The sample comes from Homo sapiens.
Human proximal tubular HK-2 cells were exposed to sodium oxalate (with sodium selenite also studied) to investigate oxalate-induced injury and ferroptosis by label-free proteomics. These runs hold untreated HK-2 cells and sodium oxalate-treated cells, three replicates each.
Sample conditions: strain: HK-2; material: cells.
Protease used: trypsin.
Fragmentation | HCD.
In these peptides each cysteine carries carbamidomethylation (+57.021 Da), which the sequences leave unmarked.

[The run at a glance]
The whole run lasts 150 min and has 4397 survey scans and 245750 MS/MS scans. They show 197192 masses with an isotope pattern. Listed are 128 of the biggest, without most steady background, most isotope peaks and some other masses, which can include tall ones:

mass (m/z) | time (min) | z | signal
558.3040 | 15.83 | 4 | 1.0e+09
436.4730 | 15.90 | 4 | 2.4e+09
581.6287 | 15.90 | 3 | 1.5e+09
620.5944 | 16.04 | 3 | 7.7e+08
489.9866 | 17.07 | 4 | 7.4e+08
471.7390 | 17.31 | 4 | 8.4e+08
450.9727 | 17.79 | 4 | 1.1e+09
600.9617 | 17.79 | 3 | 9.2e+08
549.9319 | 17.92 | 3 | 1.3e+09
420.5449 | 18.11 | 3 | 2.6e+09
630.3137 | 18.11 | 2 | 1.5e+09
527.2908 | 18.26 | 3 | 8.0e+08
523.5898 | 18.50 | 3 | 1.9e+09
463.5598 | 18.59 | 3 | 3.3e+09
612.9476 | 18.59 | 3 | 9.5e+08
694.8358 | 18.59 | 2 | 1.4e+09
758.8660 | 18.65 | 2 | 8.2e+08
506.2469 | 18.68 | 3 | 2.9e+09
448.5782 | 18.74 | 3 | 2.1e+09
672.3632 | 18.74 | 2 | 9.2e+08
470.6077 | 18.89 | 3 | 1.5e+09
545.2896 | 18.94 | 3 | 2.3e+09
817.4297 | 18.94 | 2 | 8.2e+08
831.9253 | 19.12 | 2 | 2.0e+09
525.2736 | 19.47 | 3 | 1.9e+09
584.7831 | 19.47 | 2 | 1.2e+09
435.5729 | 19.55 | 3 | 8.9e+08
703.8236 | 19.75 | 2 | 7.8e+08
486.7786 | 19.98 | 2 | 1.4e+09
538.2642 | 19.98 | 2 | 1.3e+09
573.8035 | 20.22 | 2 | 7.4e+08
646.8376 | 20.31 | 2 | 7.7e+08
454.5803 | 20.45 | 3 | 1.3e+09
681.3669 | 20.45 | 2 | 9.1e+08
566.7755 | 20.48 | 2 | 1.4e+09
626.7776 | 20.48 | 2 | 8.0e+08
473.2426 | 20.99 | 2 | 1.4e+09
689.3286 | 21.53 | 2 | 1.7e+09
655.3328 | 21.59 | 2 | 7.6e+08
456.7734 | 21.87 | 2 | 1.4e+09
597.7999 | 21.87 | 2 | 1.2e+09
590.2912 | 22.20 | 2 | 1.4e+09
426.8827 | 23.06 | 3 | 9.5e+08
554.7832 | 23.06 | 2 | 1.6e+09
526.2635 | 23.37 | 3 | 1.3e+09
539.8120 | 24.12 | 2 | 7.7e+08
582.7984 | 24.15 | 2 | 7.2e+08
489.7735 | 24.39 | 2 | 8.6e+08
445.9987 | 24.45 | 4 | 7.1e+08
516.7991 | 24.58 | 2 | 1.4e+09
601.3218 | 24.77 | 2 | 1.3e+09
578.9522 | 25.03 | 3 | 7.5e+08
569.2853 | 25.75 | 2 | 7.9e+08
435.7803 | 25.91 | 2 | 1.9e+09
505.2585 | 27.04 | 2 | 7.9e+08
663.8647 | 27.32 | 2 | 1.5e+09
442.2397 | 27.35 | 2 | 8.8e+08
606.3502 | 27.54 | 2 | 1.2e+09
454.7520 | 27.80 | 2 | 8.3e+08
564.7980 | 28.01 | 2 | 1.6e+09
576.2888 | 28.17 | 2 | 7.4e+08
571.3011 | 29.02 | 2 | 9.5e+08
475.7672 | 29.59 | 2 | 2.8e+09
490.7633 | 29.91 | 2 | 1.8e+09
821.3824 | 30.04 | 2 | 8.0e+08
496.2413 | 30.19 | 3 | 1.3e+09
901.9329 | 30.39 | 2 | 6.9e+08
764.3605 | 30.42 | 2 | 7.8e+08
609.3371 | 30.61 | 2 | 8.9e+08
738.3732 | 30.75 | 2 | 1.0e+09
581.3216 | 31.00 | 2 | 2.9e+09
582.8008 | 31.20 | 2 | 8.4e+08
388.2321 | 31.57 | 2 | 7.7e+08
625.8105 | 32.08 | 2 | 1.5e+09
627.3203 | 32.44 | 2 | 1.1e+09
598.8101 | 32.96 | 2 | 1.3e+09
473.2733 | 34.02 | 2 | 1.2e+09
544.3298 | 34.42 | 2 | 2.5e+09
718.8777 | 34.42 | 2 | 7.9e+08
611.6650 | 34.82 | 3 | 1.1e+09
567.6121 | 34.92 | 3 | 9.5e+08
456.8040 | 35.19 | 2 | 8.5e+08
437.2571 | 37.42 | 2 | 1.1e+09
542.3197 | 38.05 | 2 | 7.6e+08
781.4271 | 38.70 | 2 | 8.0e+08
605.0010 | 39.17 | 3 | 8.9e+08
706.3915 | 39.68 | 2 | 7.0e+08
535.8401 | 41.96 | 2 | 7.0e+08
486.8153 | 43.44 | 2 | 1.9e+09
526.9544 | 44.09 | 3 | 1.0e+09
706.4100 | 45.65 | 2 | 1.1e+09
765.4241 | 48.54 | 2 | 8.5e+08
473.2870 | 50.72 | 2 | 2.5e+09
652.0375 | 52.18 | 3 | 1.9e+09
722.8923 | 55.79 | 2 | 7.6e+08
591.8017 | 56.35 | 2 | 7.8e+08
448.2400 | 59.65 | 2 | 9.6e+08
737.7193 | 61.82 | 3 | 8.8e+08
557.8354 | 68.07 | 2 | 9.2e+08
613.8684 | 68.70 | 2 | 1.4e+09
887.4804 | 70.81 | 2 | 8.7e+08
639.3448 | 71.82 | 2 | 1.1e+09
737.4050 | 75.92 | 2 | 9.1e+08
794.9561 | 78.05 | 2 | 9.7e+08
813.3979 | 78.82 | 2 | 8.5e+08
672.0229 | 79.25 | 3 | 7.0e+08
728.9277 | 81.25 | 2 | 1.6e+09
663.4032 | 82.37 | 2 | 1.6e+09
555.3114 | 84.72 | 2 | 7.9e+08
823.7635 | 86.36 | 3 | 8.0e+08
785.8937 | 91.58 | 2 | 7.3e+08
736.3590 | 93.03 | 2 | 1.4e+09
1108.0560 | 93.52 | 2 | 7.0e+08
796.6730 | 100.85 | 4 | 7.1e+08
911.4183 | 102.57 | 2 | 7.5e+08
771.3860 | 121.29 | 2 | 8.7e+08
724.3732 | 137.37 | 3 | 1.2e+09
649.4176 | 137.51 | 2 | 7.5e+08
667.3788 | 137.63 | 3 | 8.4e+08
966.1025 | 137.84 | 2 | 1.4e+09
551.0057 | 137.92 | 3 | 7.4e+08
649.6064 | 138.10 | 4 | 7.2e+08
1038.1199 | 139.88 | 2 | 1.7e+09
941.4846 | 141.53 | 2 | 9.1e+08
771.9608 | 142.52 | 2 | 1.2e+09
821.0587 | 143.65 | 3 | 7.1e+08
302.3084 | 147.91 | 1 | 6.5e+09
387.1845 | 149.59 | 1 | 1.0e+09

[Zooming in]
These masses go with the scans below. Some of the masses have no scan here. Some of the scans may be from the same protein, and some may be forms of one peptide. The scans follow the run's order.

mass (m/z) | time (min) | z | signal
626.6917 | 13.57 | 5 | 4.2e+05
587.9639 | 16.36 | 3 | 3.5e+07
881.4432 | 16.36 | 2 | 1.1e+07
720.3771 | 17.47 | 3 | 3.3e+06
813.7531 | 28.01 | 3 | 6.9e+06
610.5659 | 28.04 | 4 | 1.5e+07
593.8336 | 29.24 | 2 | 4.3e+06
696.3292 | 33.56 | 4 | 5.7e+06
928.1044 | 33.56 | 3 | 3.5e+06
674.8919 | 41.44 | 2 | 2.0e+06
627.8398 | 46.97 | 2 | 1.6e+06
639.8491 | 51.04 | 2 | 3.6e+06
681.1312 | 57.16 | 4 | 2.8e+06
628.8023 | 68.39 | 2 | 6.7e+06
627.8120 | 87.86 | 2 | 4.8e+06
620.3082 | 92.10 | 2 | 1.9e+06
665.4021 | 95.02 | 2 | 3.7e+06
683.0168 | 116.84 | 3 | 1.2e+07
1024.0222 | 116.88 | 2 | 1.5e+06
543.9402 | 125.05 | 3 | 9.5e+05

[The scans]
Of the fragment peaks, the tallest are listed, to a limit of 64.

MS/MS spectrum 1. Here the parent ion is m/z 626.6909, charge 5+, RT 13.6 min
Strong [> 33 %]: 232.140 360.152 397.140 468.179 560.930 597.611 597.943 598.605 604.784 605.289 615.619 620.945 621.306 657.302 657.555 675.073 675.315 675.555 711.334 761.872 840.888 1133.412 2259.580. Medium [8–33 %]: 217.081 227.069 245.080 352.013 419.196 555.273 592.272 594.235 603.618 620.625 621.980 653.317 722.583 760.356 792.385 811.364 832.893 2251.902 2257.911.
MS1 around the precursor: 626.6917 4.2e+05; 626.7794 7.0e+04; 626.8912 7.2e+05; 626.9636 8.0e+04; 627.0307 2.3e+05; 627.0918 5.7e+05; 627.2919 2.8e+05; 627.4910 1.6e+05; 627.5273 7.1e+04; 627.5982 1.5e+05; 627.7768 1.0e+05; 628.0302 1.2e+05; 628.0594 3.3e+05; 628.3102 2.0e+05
Fragment assignments:
ion	m/z
y2	232.140
y11^2	604.784
y13^2	711.334
y14^2	761.872
y16^2	840.888
y16^3	560.930
y17^3	603.618
b2	245.080
b2-H2O	227.069
b11-H2O	1133.412
a2	217.081
y11^2 13C	605.289
Proposed sequence: EDSTADDSKDSVAQGTTNVHSSEHAGRN[Deamidated]GR
ID confidence: low, 60%

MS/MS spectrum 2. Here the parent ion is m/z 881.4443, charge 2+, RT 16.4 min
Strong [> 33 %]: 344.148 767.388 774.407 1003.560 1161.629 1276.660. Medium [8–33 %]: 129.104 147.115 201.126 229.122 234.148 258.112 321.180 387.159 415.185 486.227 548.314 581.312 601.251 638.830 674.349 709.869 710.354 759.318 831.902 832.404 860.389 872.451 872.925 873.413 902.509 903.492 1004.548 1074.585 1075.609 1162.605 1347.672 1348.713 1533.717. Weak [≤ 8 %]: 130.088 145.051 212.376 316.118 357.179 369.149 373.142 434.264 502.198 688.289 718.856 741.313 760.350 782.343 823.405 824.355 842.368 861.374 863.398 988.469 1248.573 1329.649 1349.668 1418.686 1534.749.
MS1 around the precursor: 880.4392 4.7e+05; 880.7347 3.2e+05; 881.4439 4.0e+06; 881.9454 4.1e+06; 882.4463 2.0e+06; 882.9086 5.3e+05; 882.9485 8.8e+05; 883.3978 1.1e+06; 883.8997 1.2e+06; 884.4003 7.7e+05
Fragment assignments:
ion	m/z
y1	147.115
y2	234.148
y3	321.180
y4	434.264
y5	548.314
y7	774.407
y8	902.509
y9	1003.560
y10	1074.585
y11	1161.629
y11^2	581.312
y12	1276.660
y12^2	638.830
y13	1347.672
y13^2	674.349
y14^2	709.869
y15^2	767.388
y16^2	831.902
b2	229.122
b3	344.148
b4	415.185
b5	486.227
b6	601.251
b7	688.289
b8	759.318
b9	860.389
b10	988.469
y1-H2O	129.104
y1-NH3	130.088
y13-H2O	1329.649
y16-NH3^2	823.405
b8-H2O	741.313
b9-H2O	842.368
a2	201.126
p-NH3^2	872.925
int. DAA	258.112
int. EDA	316.118
int. ENL	357.179
int. DAAD	373.142
y16^2 13C	832.404
Proposed sequence: VEDAADSATKPENLSSK
ID confidence: high, 99%

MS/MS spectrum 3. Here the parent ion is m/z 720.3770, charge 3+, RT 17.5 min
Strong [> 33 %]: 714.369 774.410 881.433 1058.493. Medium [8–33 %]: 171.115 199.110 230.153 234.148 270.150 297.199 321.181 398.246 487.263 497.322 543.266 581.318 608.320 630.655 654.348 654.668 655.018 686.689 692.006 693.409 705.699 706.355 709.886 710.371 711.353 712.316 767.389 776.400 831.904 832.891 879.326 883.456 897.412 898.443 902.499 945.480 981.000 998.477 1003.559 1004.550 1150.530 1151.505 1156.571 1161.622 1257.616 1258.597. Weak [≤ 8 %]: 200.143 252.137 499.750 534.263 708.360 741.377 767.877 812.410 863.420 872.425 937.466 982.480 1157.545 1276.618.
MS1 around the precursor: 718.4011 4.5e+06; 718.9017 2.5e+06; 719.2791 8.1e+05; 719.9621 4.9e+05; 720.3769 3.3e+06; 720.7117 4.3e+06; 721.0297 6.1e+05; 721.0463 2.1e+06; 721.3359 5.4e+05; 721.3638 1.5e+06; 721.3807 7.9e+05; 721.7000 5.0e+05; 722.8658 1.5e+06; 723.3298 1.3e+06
Relative to scan 2, the neutral mass is about 397.24 Da heavier. The peaks in common include that scan's y3, y7, y8, y9, y11, y11^2, y15^2 and y16^2. Shifted by that mass: scan 2's b3 to 741.377 (b7 here), b4 to 812.410 (b8 here), b5 to 883.456 (b9 here), b6 to 998.477 (b10 here), b8 to 1156.571 (b12 here).
Fragment assignments:
ion	m/z
y2	234.148
y3	321.181
y7	774.410
y8	902.499
y9	1003.559
y11	1161.622
y11^2	581.318
y12	1276.618
y15^2	767.389
y16^2	831.904
y17^2	881.433
y18^2	945.480
y19^2	981.000
y20^3	686.689
b2	199.110
b3	270.150
b4	398.246
b5	497.322
b7	741.377
b8	812.410
b9	883.456
b10	998.477
b10^2	499.750
b11^2	543.266
b12	1156.571
b13	1257.616
b17^2	863.420
y17-H2O^2	872.425
b3-H2O	252.137
b11-H2O^2	534.263
a2	171.115
p-H2O^3	714.369
int. AK	200.143
int. TK	230.153
Proposed sequence: TPAKVEDAADSATKPENLSSK
ID confidence: high, 99%

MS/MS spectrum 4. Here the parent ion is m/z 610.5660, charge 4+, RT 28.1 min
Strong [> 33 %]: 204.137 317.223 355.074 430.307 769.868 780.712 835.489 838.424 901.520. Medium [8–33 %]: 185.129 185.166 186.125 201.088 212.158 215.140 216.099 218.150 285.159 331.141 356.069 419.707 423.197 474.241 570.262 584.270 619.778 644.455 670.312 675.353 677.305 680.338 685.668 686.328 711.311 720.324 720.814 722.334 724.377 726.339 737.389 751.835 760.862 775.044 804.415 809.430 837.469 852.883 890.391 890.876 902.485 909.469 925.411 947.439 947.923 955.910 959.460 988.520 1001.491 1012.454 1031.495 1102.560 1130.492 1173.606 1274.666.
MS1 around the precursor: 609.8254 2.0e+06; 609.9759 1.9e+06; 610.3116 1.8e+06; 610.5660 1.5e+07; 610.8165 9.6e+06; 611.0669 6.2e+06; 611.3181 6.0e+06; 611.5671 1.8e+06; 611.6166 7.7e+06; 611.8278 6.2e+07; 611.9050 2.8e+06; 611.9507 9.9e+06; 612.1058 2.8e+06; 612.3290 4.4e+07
Fragment assignments:
ion	m/z
y2	204.137
y3	317.223
y4	430.307
y8	901.520
y11	1173.606
y18^2	959.460
y19^3	685.668
y22^3	780.712
b14^2	726.339
y2-H2O	186.125
y13-H2O^2	675.353
b7-NH3	720.324
b15-H2O^2	760.862
int. GEVH	423.197
Proposed sequence: VGEVHSQFSTGHANSPCTIIIGK
ID confidence: fairly high, 90%

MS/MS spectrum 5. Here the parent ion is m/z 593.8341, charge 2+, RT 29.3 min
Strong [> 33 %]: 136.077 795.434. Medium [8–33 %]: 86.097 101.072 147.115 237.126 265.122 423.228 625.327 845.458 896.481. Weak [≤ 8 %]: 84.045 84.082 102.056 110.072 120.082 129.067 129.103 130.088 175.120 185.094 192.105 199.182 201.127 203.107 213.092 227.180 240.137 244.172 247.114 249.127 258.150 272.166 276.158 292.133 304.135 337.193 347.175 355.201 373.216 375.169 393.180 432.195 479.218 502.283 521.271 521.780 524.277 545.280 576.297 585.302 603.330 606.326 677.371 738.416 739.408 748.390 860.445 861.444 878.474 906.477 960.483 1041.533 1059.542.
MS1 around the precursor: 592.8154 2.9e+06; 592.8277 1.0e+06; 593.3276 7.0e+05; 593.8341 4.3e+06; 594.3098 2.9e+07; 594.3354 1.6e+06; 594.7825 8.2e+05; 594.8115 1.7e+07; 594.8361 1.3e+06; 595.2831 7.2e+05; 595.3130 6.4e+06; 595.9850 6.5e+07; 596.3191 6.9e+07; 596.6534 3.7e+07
Fragment assignments:
ion	m/z
y1	175.120
y6	606.326
y7	677.371
y8	748.390
y9	845.458
y9^2	423.228
y10	960.483
b2	227.180
a2	199.182
p-NH3^2	585.302
imm. L/I	86.097
Proposed sequence: ILDPAASVTGSR
ID confidence: medium, 75%

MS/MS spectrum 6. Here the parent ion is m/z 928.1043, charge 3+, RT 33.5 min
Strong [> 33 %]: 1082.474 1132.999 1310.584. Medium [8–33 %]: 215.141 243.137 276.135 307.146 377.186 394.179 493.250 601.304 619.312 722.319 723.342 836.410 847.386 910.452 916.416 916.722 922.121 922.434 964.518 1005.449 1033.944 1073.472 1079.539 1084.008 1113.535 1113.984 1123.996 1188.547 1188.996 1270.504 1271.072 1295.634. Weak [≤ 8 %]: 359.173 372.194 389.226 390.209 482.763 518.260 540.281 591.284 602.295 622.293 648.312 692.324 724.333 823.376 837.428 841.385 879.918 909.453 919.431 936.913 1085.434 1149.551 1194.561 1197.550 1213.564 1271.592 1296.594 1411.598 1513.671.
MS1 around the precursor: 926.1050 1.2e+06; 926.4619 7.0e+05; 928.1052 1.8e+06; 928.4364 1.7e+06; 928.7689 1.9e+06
Fragment assignments:
ion	m/z
y2	307.146
y3	394.179
y4	493.250
y5	622.293
y6	723.342
y7	836.410
y8	964.518
y8^2	482.763
y9	1079.539
y9^2	540.281
y10	1194.561
y11	1295.634
y11^2	648.312
y13	1513.671
y16^2	936.913
y17^2	1005.449
y18^2	1033.944
y19^2	1082.474
y20^2	1132.999
y22^3	847.386
b2	243.137
b3	390.209
b4	518.260
b5	619.312
b8	910.452
y19-H2O^2	1073.472
y20-H2O^2	1123.996
y21-NH3^2	1188.547
b3-H2O	372.194
b5-H2O	601.304
b5-NH3	602.295
a2	215.141
p-NH3^3	922.434
int. FQ	276.135
int. FQT-H2O	359.173
int. FQT	377.186
Proposed sequence: ELFQTPGHTEESMTDDKITEVSCK
ID confidence: high, 99%

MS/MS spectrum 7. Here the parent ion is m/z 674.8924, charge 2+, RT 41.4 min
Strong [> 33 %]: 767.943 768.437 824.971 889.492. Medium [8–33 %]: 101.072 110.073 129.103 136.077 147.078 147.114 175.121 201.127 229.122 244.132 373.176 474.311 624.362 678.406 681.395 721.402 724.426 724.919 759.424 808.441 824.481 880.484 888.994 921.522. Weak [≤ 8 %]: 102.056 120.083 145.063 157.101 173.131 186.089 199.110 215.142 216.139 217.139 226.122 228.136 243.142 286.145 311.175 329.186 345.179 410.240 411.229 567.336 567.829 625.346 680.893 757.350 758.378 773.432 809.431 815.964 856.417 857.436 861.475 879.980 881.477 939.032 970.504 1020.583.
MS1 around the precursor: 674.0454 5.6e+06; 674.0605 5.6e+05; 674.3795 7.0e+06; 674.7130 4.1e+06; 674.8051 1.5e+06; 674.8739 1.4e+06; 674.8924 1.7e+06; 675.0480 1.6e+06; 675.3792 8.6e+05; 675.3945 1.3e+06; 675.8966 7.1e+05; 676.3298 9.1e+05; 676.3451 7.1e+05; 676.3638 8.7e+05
Fragment assignments:
ion	m/z
y1	175.121
y6	624.362
y7	721.402
y8	808.441
y9	921.522
y10	1020.583
y11^2	567.336
b3	329.186
b3-H2O	311.175
b4-H2O	410.240
b4-NH3	411.229
a1	101.072
Proposed sequence: QSLVISPPAPSPR
ID confidence: fairly high, 90%

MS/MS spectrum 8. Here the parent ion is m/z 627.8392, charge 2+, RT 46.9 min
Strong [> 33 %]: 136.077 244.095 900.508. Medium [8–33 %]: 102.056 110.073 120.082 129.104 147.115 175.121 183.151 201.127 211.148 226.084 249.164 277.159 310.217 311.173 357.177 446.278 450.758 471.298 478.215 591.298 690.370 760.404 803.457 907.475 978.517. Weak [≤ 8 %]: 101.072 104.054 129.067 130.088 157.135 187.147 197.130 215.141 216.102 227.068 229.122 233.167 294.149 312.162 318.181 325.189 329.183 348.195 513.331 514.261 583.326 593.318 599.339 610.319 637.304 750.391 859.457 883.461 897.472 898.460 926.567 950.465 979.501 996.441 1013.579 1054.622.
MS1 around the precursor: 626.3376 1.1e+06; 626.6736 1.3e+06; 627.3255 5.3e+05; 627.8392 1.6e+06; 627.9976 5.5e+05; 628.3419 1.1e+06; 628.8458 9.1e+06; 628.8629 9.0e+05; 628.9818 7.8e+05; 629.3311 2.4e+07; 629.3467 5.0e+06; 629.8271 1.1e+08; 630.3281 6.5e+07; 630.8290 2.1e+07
Fragment assignments:
ion	m/z
y1	147.115
y4	471.298
y7	760.404
y8	907.475
y9	978.517
b2	277.159
b3	348.195
y1-H2O	129.104
y1-NH3	130.088
a2	249.164
int. PVQ	325.189
imm. Q	101.072
imm. M	104.054
imm. F	120.082
imm. Y	136.077
Proposed sequence: IYAFMGTPVQK
ID confidence: high, 99%

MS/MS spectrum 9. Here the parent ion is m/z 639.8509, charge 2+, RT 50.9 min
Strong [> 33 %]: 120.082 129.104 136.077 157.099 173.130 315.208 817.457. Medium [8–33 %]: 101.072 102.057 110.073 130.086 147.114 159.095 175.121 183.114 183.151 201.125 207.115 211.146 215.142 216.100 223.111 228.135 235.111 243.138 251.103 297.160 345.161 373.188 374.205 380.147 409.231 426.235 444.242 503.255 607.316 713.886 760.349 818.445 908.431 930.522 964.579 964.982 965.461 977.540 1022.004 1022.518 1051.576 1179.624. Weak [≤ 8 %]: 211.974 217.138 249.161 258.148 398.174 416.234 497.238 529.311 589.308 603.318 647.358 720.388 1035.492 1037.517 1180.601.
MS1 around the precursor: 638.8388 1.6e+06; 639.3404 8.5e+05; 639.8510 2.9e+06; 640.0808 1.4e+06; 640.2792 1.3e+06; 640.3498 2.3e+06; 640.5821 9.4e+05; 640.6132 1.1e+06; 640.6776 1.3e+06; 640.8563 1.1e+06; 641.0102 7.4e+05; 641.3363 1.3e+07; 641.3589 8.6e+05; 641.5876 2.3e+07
Fragment assignments:
ion	m/z
y1	147.114
y3	315.208
y4	444.242
y5	607.316
y6	720.388
y7	817.457
y7^2	409.231
y9	1051.576
y11	1179.624
b2	157.099
b3	228.135
y1-NH3	130.086
y2-NH3	201.125
y4-H2O	426.235
y5-H2O	589.308
b4-H2O	297.160
a2	129.104
int. PL-CO	183.151
int. SF-CO	207.115
int. PL	211.146
int. GAS	216.100
int. SF	235.111
int. PLYE	503.255
imm. E	102.057
imm. F	120.082
imm. Y	136.077
Proposed sequence: VGASFPLYEPAK
ID confidence: high, 99%

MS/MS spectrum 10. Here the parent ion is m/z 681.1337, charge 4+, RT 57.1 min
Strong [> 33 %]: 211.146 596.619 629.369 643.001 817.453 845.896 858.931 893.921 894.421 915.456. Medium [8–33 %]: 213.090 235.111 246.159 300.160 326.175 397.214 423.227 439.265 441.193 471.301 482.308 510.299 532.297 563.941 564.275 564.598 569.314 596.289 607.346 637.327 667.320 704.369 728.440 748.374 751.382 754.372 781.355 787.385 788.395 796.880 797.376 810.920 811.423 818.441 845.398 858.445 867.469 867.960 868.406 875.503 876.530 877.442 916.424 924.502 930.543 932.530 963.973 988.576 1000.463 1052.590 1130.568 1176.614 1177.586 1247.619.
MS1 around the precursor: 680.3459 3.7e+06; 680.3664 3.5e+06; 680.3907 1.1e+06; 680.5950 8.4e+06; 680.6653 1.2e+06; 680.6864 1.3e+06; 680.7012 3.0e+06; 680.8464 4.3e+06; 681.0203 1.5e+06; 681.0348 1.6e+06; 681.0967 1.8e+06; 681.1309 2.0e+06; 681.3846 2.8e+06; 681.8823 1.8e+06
Fragment assignments:
ion	m/z
y4	471.301
y6	629.369
y7	728.440
y8	875.503
y9	988.576
b4	441.193
b14^2	754.372
b15^2	810.920
b16^2	867.469
b16-H2O^2	858.445
b16-NH3^2	858.931
b15^2 13C	811.423
Proposed sequence: AMHTPKPSVGEEKDIIIFVGTPVQK
ID confidence: fairly high, 90%

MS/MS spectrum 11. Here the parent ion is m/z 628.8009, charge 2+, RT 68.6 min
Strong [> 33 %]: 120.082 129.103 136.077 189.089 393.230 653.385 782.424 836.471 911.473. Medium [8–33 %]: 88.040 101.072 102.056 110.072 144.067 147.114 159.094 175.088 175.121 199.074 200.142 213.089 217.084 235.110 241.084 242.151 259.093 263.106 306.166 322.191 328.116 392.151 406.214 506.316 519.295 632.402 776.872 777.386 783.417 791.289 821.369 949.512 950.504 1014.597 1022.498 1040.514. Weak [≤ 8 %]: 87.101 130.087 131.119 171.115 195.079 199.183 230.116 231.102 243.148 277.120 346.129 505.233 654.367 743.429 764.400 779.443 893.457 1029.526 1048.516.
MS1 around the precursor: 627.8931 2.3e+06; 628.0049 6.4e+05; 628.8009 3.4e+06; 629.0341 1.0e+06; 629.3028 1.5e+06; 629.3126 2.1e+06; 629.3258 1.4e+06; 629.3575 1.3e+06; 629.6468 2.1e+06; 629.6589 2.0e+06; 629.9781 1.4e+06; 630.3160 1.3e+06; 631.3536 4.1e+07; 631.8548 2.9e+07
Fragment assignments:
ion	m/z
y1	175.121
y2	322.191
y3	393.230
y4	506.316
y5	653.385
y6	782.424
y7	911.473
y8	1040.514
b2	217.084
b3	346.129
y7-H2O	893.457
y8-H2O	1022.498
b2-H2O	199.074
b3-H2O	328.116
a1	88.040
a2	189.089
int. TE-H2O	213.089
int. TE	231.102
int. EF	277.120
imm. E	102.056
imm. F	120.082
Proposed sequence: DTEEEFLAFR
ID confidence: high, 99%

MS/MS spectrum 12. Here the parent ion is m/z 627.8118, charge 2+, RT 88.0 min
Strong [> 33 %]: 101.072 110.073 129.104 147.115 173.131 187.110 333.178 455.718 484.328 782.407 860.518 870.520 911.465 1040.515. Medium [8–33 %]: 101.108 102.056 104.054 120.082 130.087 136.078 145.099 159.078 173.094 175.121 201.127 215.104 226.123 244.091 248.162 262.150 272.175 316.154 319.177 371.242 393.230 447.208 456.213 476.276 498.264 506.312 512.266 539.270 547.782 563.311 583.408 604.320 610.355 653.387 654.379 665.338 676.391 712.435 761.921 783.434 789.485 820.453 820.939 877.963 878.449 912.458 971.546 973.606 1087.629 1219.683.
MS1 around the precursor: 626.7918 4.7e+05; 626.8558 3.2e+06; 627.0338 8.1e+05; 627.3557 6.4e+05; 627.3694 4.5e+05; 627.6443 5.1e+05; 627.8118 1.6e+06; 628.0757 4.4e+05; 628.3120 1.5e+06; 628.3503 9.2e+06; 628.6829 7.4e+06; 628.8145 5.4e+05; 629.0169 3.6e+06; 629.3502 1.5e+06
Fragment assignments:
ion	m/z
y1	175.121
y3	393.230
y4	506.312
y5	653.387
y6	782.407
y7	911.465
y8	1040.515
b2	215.104
a2	187.110
a3	316.154
imm. E	102.056
imm. F	120.082
Proposed sequence: DVEEEFLAFR
ID confidence: high, 99%

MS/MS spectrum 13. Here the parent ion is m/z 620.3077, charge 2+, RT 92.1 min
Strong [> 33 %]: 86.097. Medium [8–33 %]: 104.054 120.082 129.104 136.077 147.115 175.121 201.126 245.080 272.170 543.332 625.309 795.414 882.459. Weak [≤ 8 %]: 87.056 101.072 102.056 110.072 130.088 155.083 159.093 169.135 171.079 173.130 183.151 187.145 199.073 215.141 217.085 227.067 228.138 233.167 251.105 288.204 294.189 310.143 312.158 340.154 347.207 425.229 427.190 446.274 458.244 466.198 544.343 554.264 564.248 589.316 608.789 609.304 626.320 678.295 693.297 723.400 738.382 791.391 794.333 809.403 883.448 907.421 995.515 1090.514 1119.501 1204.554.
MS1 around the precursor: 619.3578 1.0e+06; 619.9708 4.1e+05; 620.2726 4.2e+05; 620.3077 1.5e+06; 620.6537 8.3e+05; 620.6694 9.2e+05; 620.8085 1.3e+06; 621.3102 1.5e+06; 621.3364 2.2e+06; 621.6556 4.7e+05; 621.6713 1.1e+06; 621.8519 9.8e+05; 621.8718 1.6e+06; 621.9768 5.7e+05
Fragment assignments:
ion	m/z
y1	147.115
y2	294.189
y3	425.229
y4	554.264
y5	625.309
y6	738.382
y7	795.414
y8	882.459
y9	995.515
b2	245.080
y1-H2O	129.104
y1-NH3	130.088
b2-H2O	227.067
b3-H2O	340.154
b4-H2O	427.190
a1	102.056
a2	217.085
int. LS-CO	173.130
int. LS	201.126
imm. L/I	86.097
imm. M	104.054
imm. F	120.082
Proposed sequence: EDLSGIAEMFK
ID confidence: high, 99%

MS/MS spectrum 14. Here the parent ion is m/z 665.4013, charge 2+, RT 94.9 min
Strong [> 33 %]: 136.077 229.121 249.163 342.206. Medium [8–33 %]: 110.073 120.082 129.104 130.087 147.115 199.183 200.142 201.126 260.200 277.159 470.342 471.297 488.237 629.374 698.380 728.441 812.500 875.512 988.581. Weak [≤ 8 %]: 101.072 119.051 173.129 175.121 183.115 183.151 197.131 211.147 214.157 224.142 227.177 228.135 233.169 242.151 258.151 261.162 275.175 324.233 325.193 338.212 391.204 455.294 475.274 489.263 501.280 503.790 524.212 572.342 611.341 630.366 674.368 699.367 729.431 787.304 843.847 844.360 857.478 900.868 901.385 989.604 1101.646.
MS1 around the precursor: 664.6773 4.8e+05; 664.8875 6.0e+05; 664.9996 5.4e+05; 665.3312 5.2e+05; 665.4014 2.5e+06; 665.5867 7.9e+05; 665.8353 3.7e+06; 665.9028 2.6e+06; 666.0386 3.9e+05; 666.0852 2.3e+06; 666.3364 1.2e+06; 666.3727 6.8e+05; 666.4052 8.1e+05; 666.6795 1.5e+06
Compared with scan 10, the neutral mass is about 1391.72 Da lighter. Shared peaks include that scan's y4, y6, y7, y8 and y9.
Fragment assignments:
ion	m/z
y1	147.115
y2	275.175
y4	471.297
y5	572.342
y6	629.374
y7	728.441
y8	875.512
y9	988.581
b2	229.121
b3	342.206
b4	455.294
y1-H2O	129.104
y1-NH3	130.087
y2-NH3	258.151
y8-H2O	857.478
a2	201.126
int. PV	197.131
int. II-CO	199.183
int. VQ-CO	200.142
int. II	227.177
int. VQ	228.135
int. IF-CO	233.169
int. IF	261.162
int. PVQ	325.193
imm. Q	101.072
imm. F	120.082
Proposed sequence: DIIIFVGTPVQK
ID confidence: high, 99%

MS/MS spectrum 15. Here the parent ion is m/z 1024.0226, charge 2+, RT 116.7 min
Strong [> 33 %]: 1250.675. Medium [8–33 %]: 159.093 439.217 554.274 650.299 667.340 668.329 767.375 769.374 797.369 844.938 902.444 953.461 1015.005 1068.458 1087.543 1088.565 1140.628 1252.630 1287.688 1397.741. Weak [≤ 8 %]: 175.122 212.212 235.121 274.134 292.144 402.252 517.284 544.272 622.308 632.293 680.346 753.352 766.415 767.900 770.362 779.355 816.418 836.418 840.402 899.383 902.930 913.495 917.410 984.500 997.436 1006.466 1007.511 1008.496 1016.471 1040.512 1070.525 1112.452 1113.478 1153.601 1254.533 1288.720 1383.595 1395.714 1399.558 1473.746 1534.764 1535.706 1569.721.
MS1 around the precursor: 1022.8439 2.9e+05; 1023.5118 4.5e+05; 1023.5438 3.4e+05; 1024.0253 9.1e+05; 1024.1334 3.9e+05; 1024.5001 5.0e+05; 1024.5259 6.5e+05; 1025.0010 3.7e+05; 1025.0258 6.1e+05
Fragment assignments:
ion	m/z
y1	175.122
y7	840.402
y9	1040.512
y10	1153.601
y11	1250.675
y12	1397.741
y13	1534.764
y13^2	767.900
y14^2	816.418
y15^2	844.938
y16^2	902.444
b7	650.299
b8	797.369
b10	1007.511
b14	1395.714
y15-NH3^2	836.418
b7-H2O	632.293
b8-H2O	779.355
b15-H2O^2	769.374
p-H2O^2	1015.005
int. PH	235.121
int. GPH	292.144
Proposed sequence: SGVDGPHFPLSLSTCLFGR
ID confidence: high, 99%

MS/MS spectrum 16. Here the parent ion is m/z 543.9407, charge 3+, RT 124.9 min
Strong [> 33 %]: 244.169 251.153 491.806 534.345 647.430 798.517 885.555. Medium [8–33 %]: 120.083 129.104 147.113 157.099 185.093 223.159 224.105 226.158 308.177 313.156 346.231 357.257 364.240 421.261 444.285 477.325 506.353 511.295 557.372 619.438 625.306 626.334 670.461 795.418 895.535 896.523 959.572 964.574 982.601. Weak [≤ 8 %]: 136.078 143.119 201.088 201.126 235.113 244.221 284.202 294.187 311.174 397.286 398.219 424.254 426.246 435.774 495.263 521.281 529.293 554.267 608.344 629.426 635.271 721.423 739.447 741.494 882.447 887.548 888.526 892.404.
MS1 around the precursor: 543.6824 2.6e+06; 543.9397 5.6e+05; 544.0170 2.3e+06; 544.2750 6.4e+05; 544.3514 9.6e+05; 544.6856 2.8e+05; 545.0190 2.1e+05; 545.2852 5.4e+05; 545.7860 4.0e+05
Against scan 13, the neutral mass is about 390.20 Da heavier. Recurring here: scan 13's y1, y2, y4, y5, y7 and y8. Moved by the same mass: that scan's b2 to 635.271 (b5 here).
Fragment assignments:
ion	m/z
y1	147.113
y2	294.187
y4	554.267
y5	625.306
y5^2	313.156
y7	795.418
y8	882.447
b5	635.271
b8	892.404
y1-H2O	129.104
a2	235.113
imm. F	120.083
Proposed sequence: DFKEDLSGIAEMFK
ID confidence: fairly high, 90%

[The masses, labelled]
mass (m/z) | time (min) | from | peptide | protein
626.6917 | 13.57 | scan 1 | EDSTADDSKDSVAQGTTNVHSSEHAGRN[Deamidated]GR (uncertain) | MKI67, if the peptide is right
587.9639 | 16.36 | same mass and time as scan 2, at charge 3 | VEDAADSATKPENLSSK | MKI67
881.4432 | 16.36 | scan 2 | VEDAADSATKPENLSSK | MKI67
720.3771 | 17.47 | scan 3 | TPAKVEDAADSATKPENLSSK | MKI67
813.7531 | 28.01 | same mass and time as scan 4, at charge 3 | VGEVHSQFSTGHANSPCTIIIGK | MKI67
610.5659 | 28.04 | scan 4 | VGEVHSQFSTGHANSPCTIIIGK | MKI67
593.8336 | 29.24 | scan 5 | ILDPAASVTGSR (uncertain) | MKI67, if the peptide is right
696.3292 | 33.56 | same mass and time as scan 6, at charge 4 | ELFQTPGHTEESMTDDKITEVSCK | MKI67
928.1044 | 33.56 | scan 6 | ELFQTPGHTEESMTDDKITEVSCK | MKI67
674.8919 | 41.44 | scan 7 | QSLVISPPAPSPR | MKI67
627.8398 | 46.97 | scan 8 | IYAFMGTPVQK | MKI67
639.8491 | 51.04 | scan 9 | VGASFPLYEPAK | MKI67
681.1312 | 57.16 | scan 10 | AMHTPKPSVGEEKDIIIFVGTPVQK | MKI67
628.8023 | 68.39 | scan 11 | DTEEEFLAFR | MKI67
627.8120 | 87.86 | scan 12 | DVEEEFLAFR | MKI67
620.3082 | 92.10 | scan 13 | EDLSGIAEMFK | MKI67
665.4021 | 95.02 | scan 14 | DIIIFVGTPVQK | MKI67
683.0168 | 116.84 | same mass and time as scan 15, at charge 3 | SGVDGPHFPLSLSTCLFGR | MKI67
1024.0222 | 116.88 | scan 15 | SGVDGPHFPLSLSTCLFGR | MKI67
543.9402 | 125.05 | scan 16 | DFKEDLSGIAEMFK | MKI67

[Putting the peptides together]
- Scans 2, 3, 4, 6, 7, 8, 9, 10, 11, 12, 13, 14, 15 and 16: 14 peptides of Proliferation marker protein Ki-67 (MKI67, P46013). These scans cover residues 13-31, 333-344, 401-421, 574-586, 699-721, 747-760, 1295-1319, 1551-1561, 1763-1772, 1885-1894 and 1959-1982 of its 3256 residues. Scans 1 and 5 may belong here too.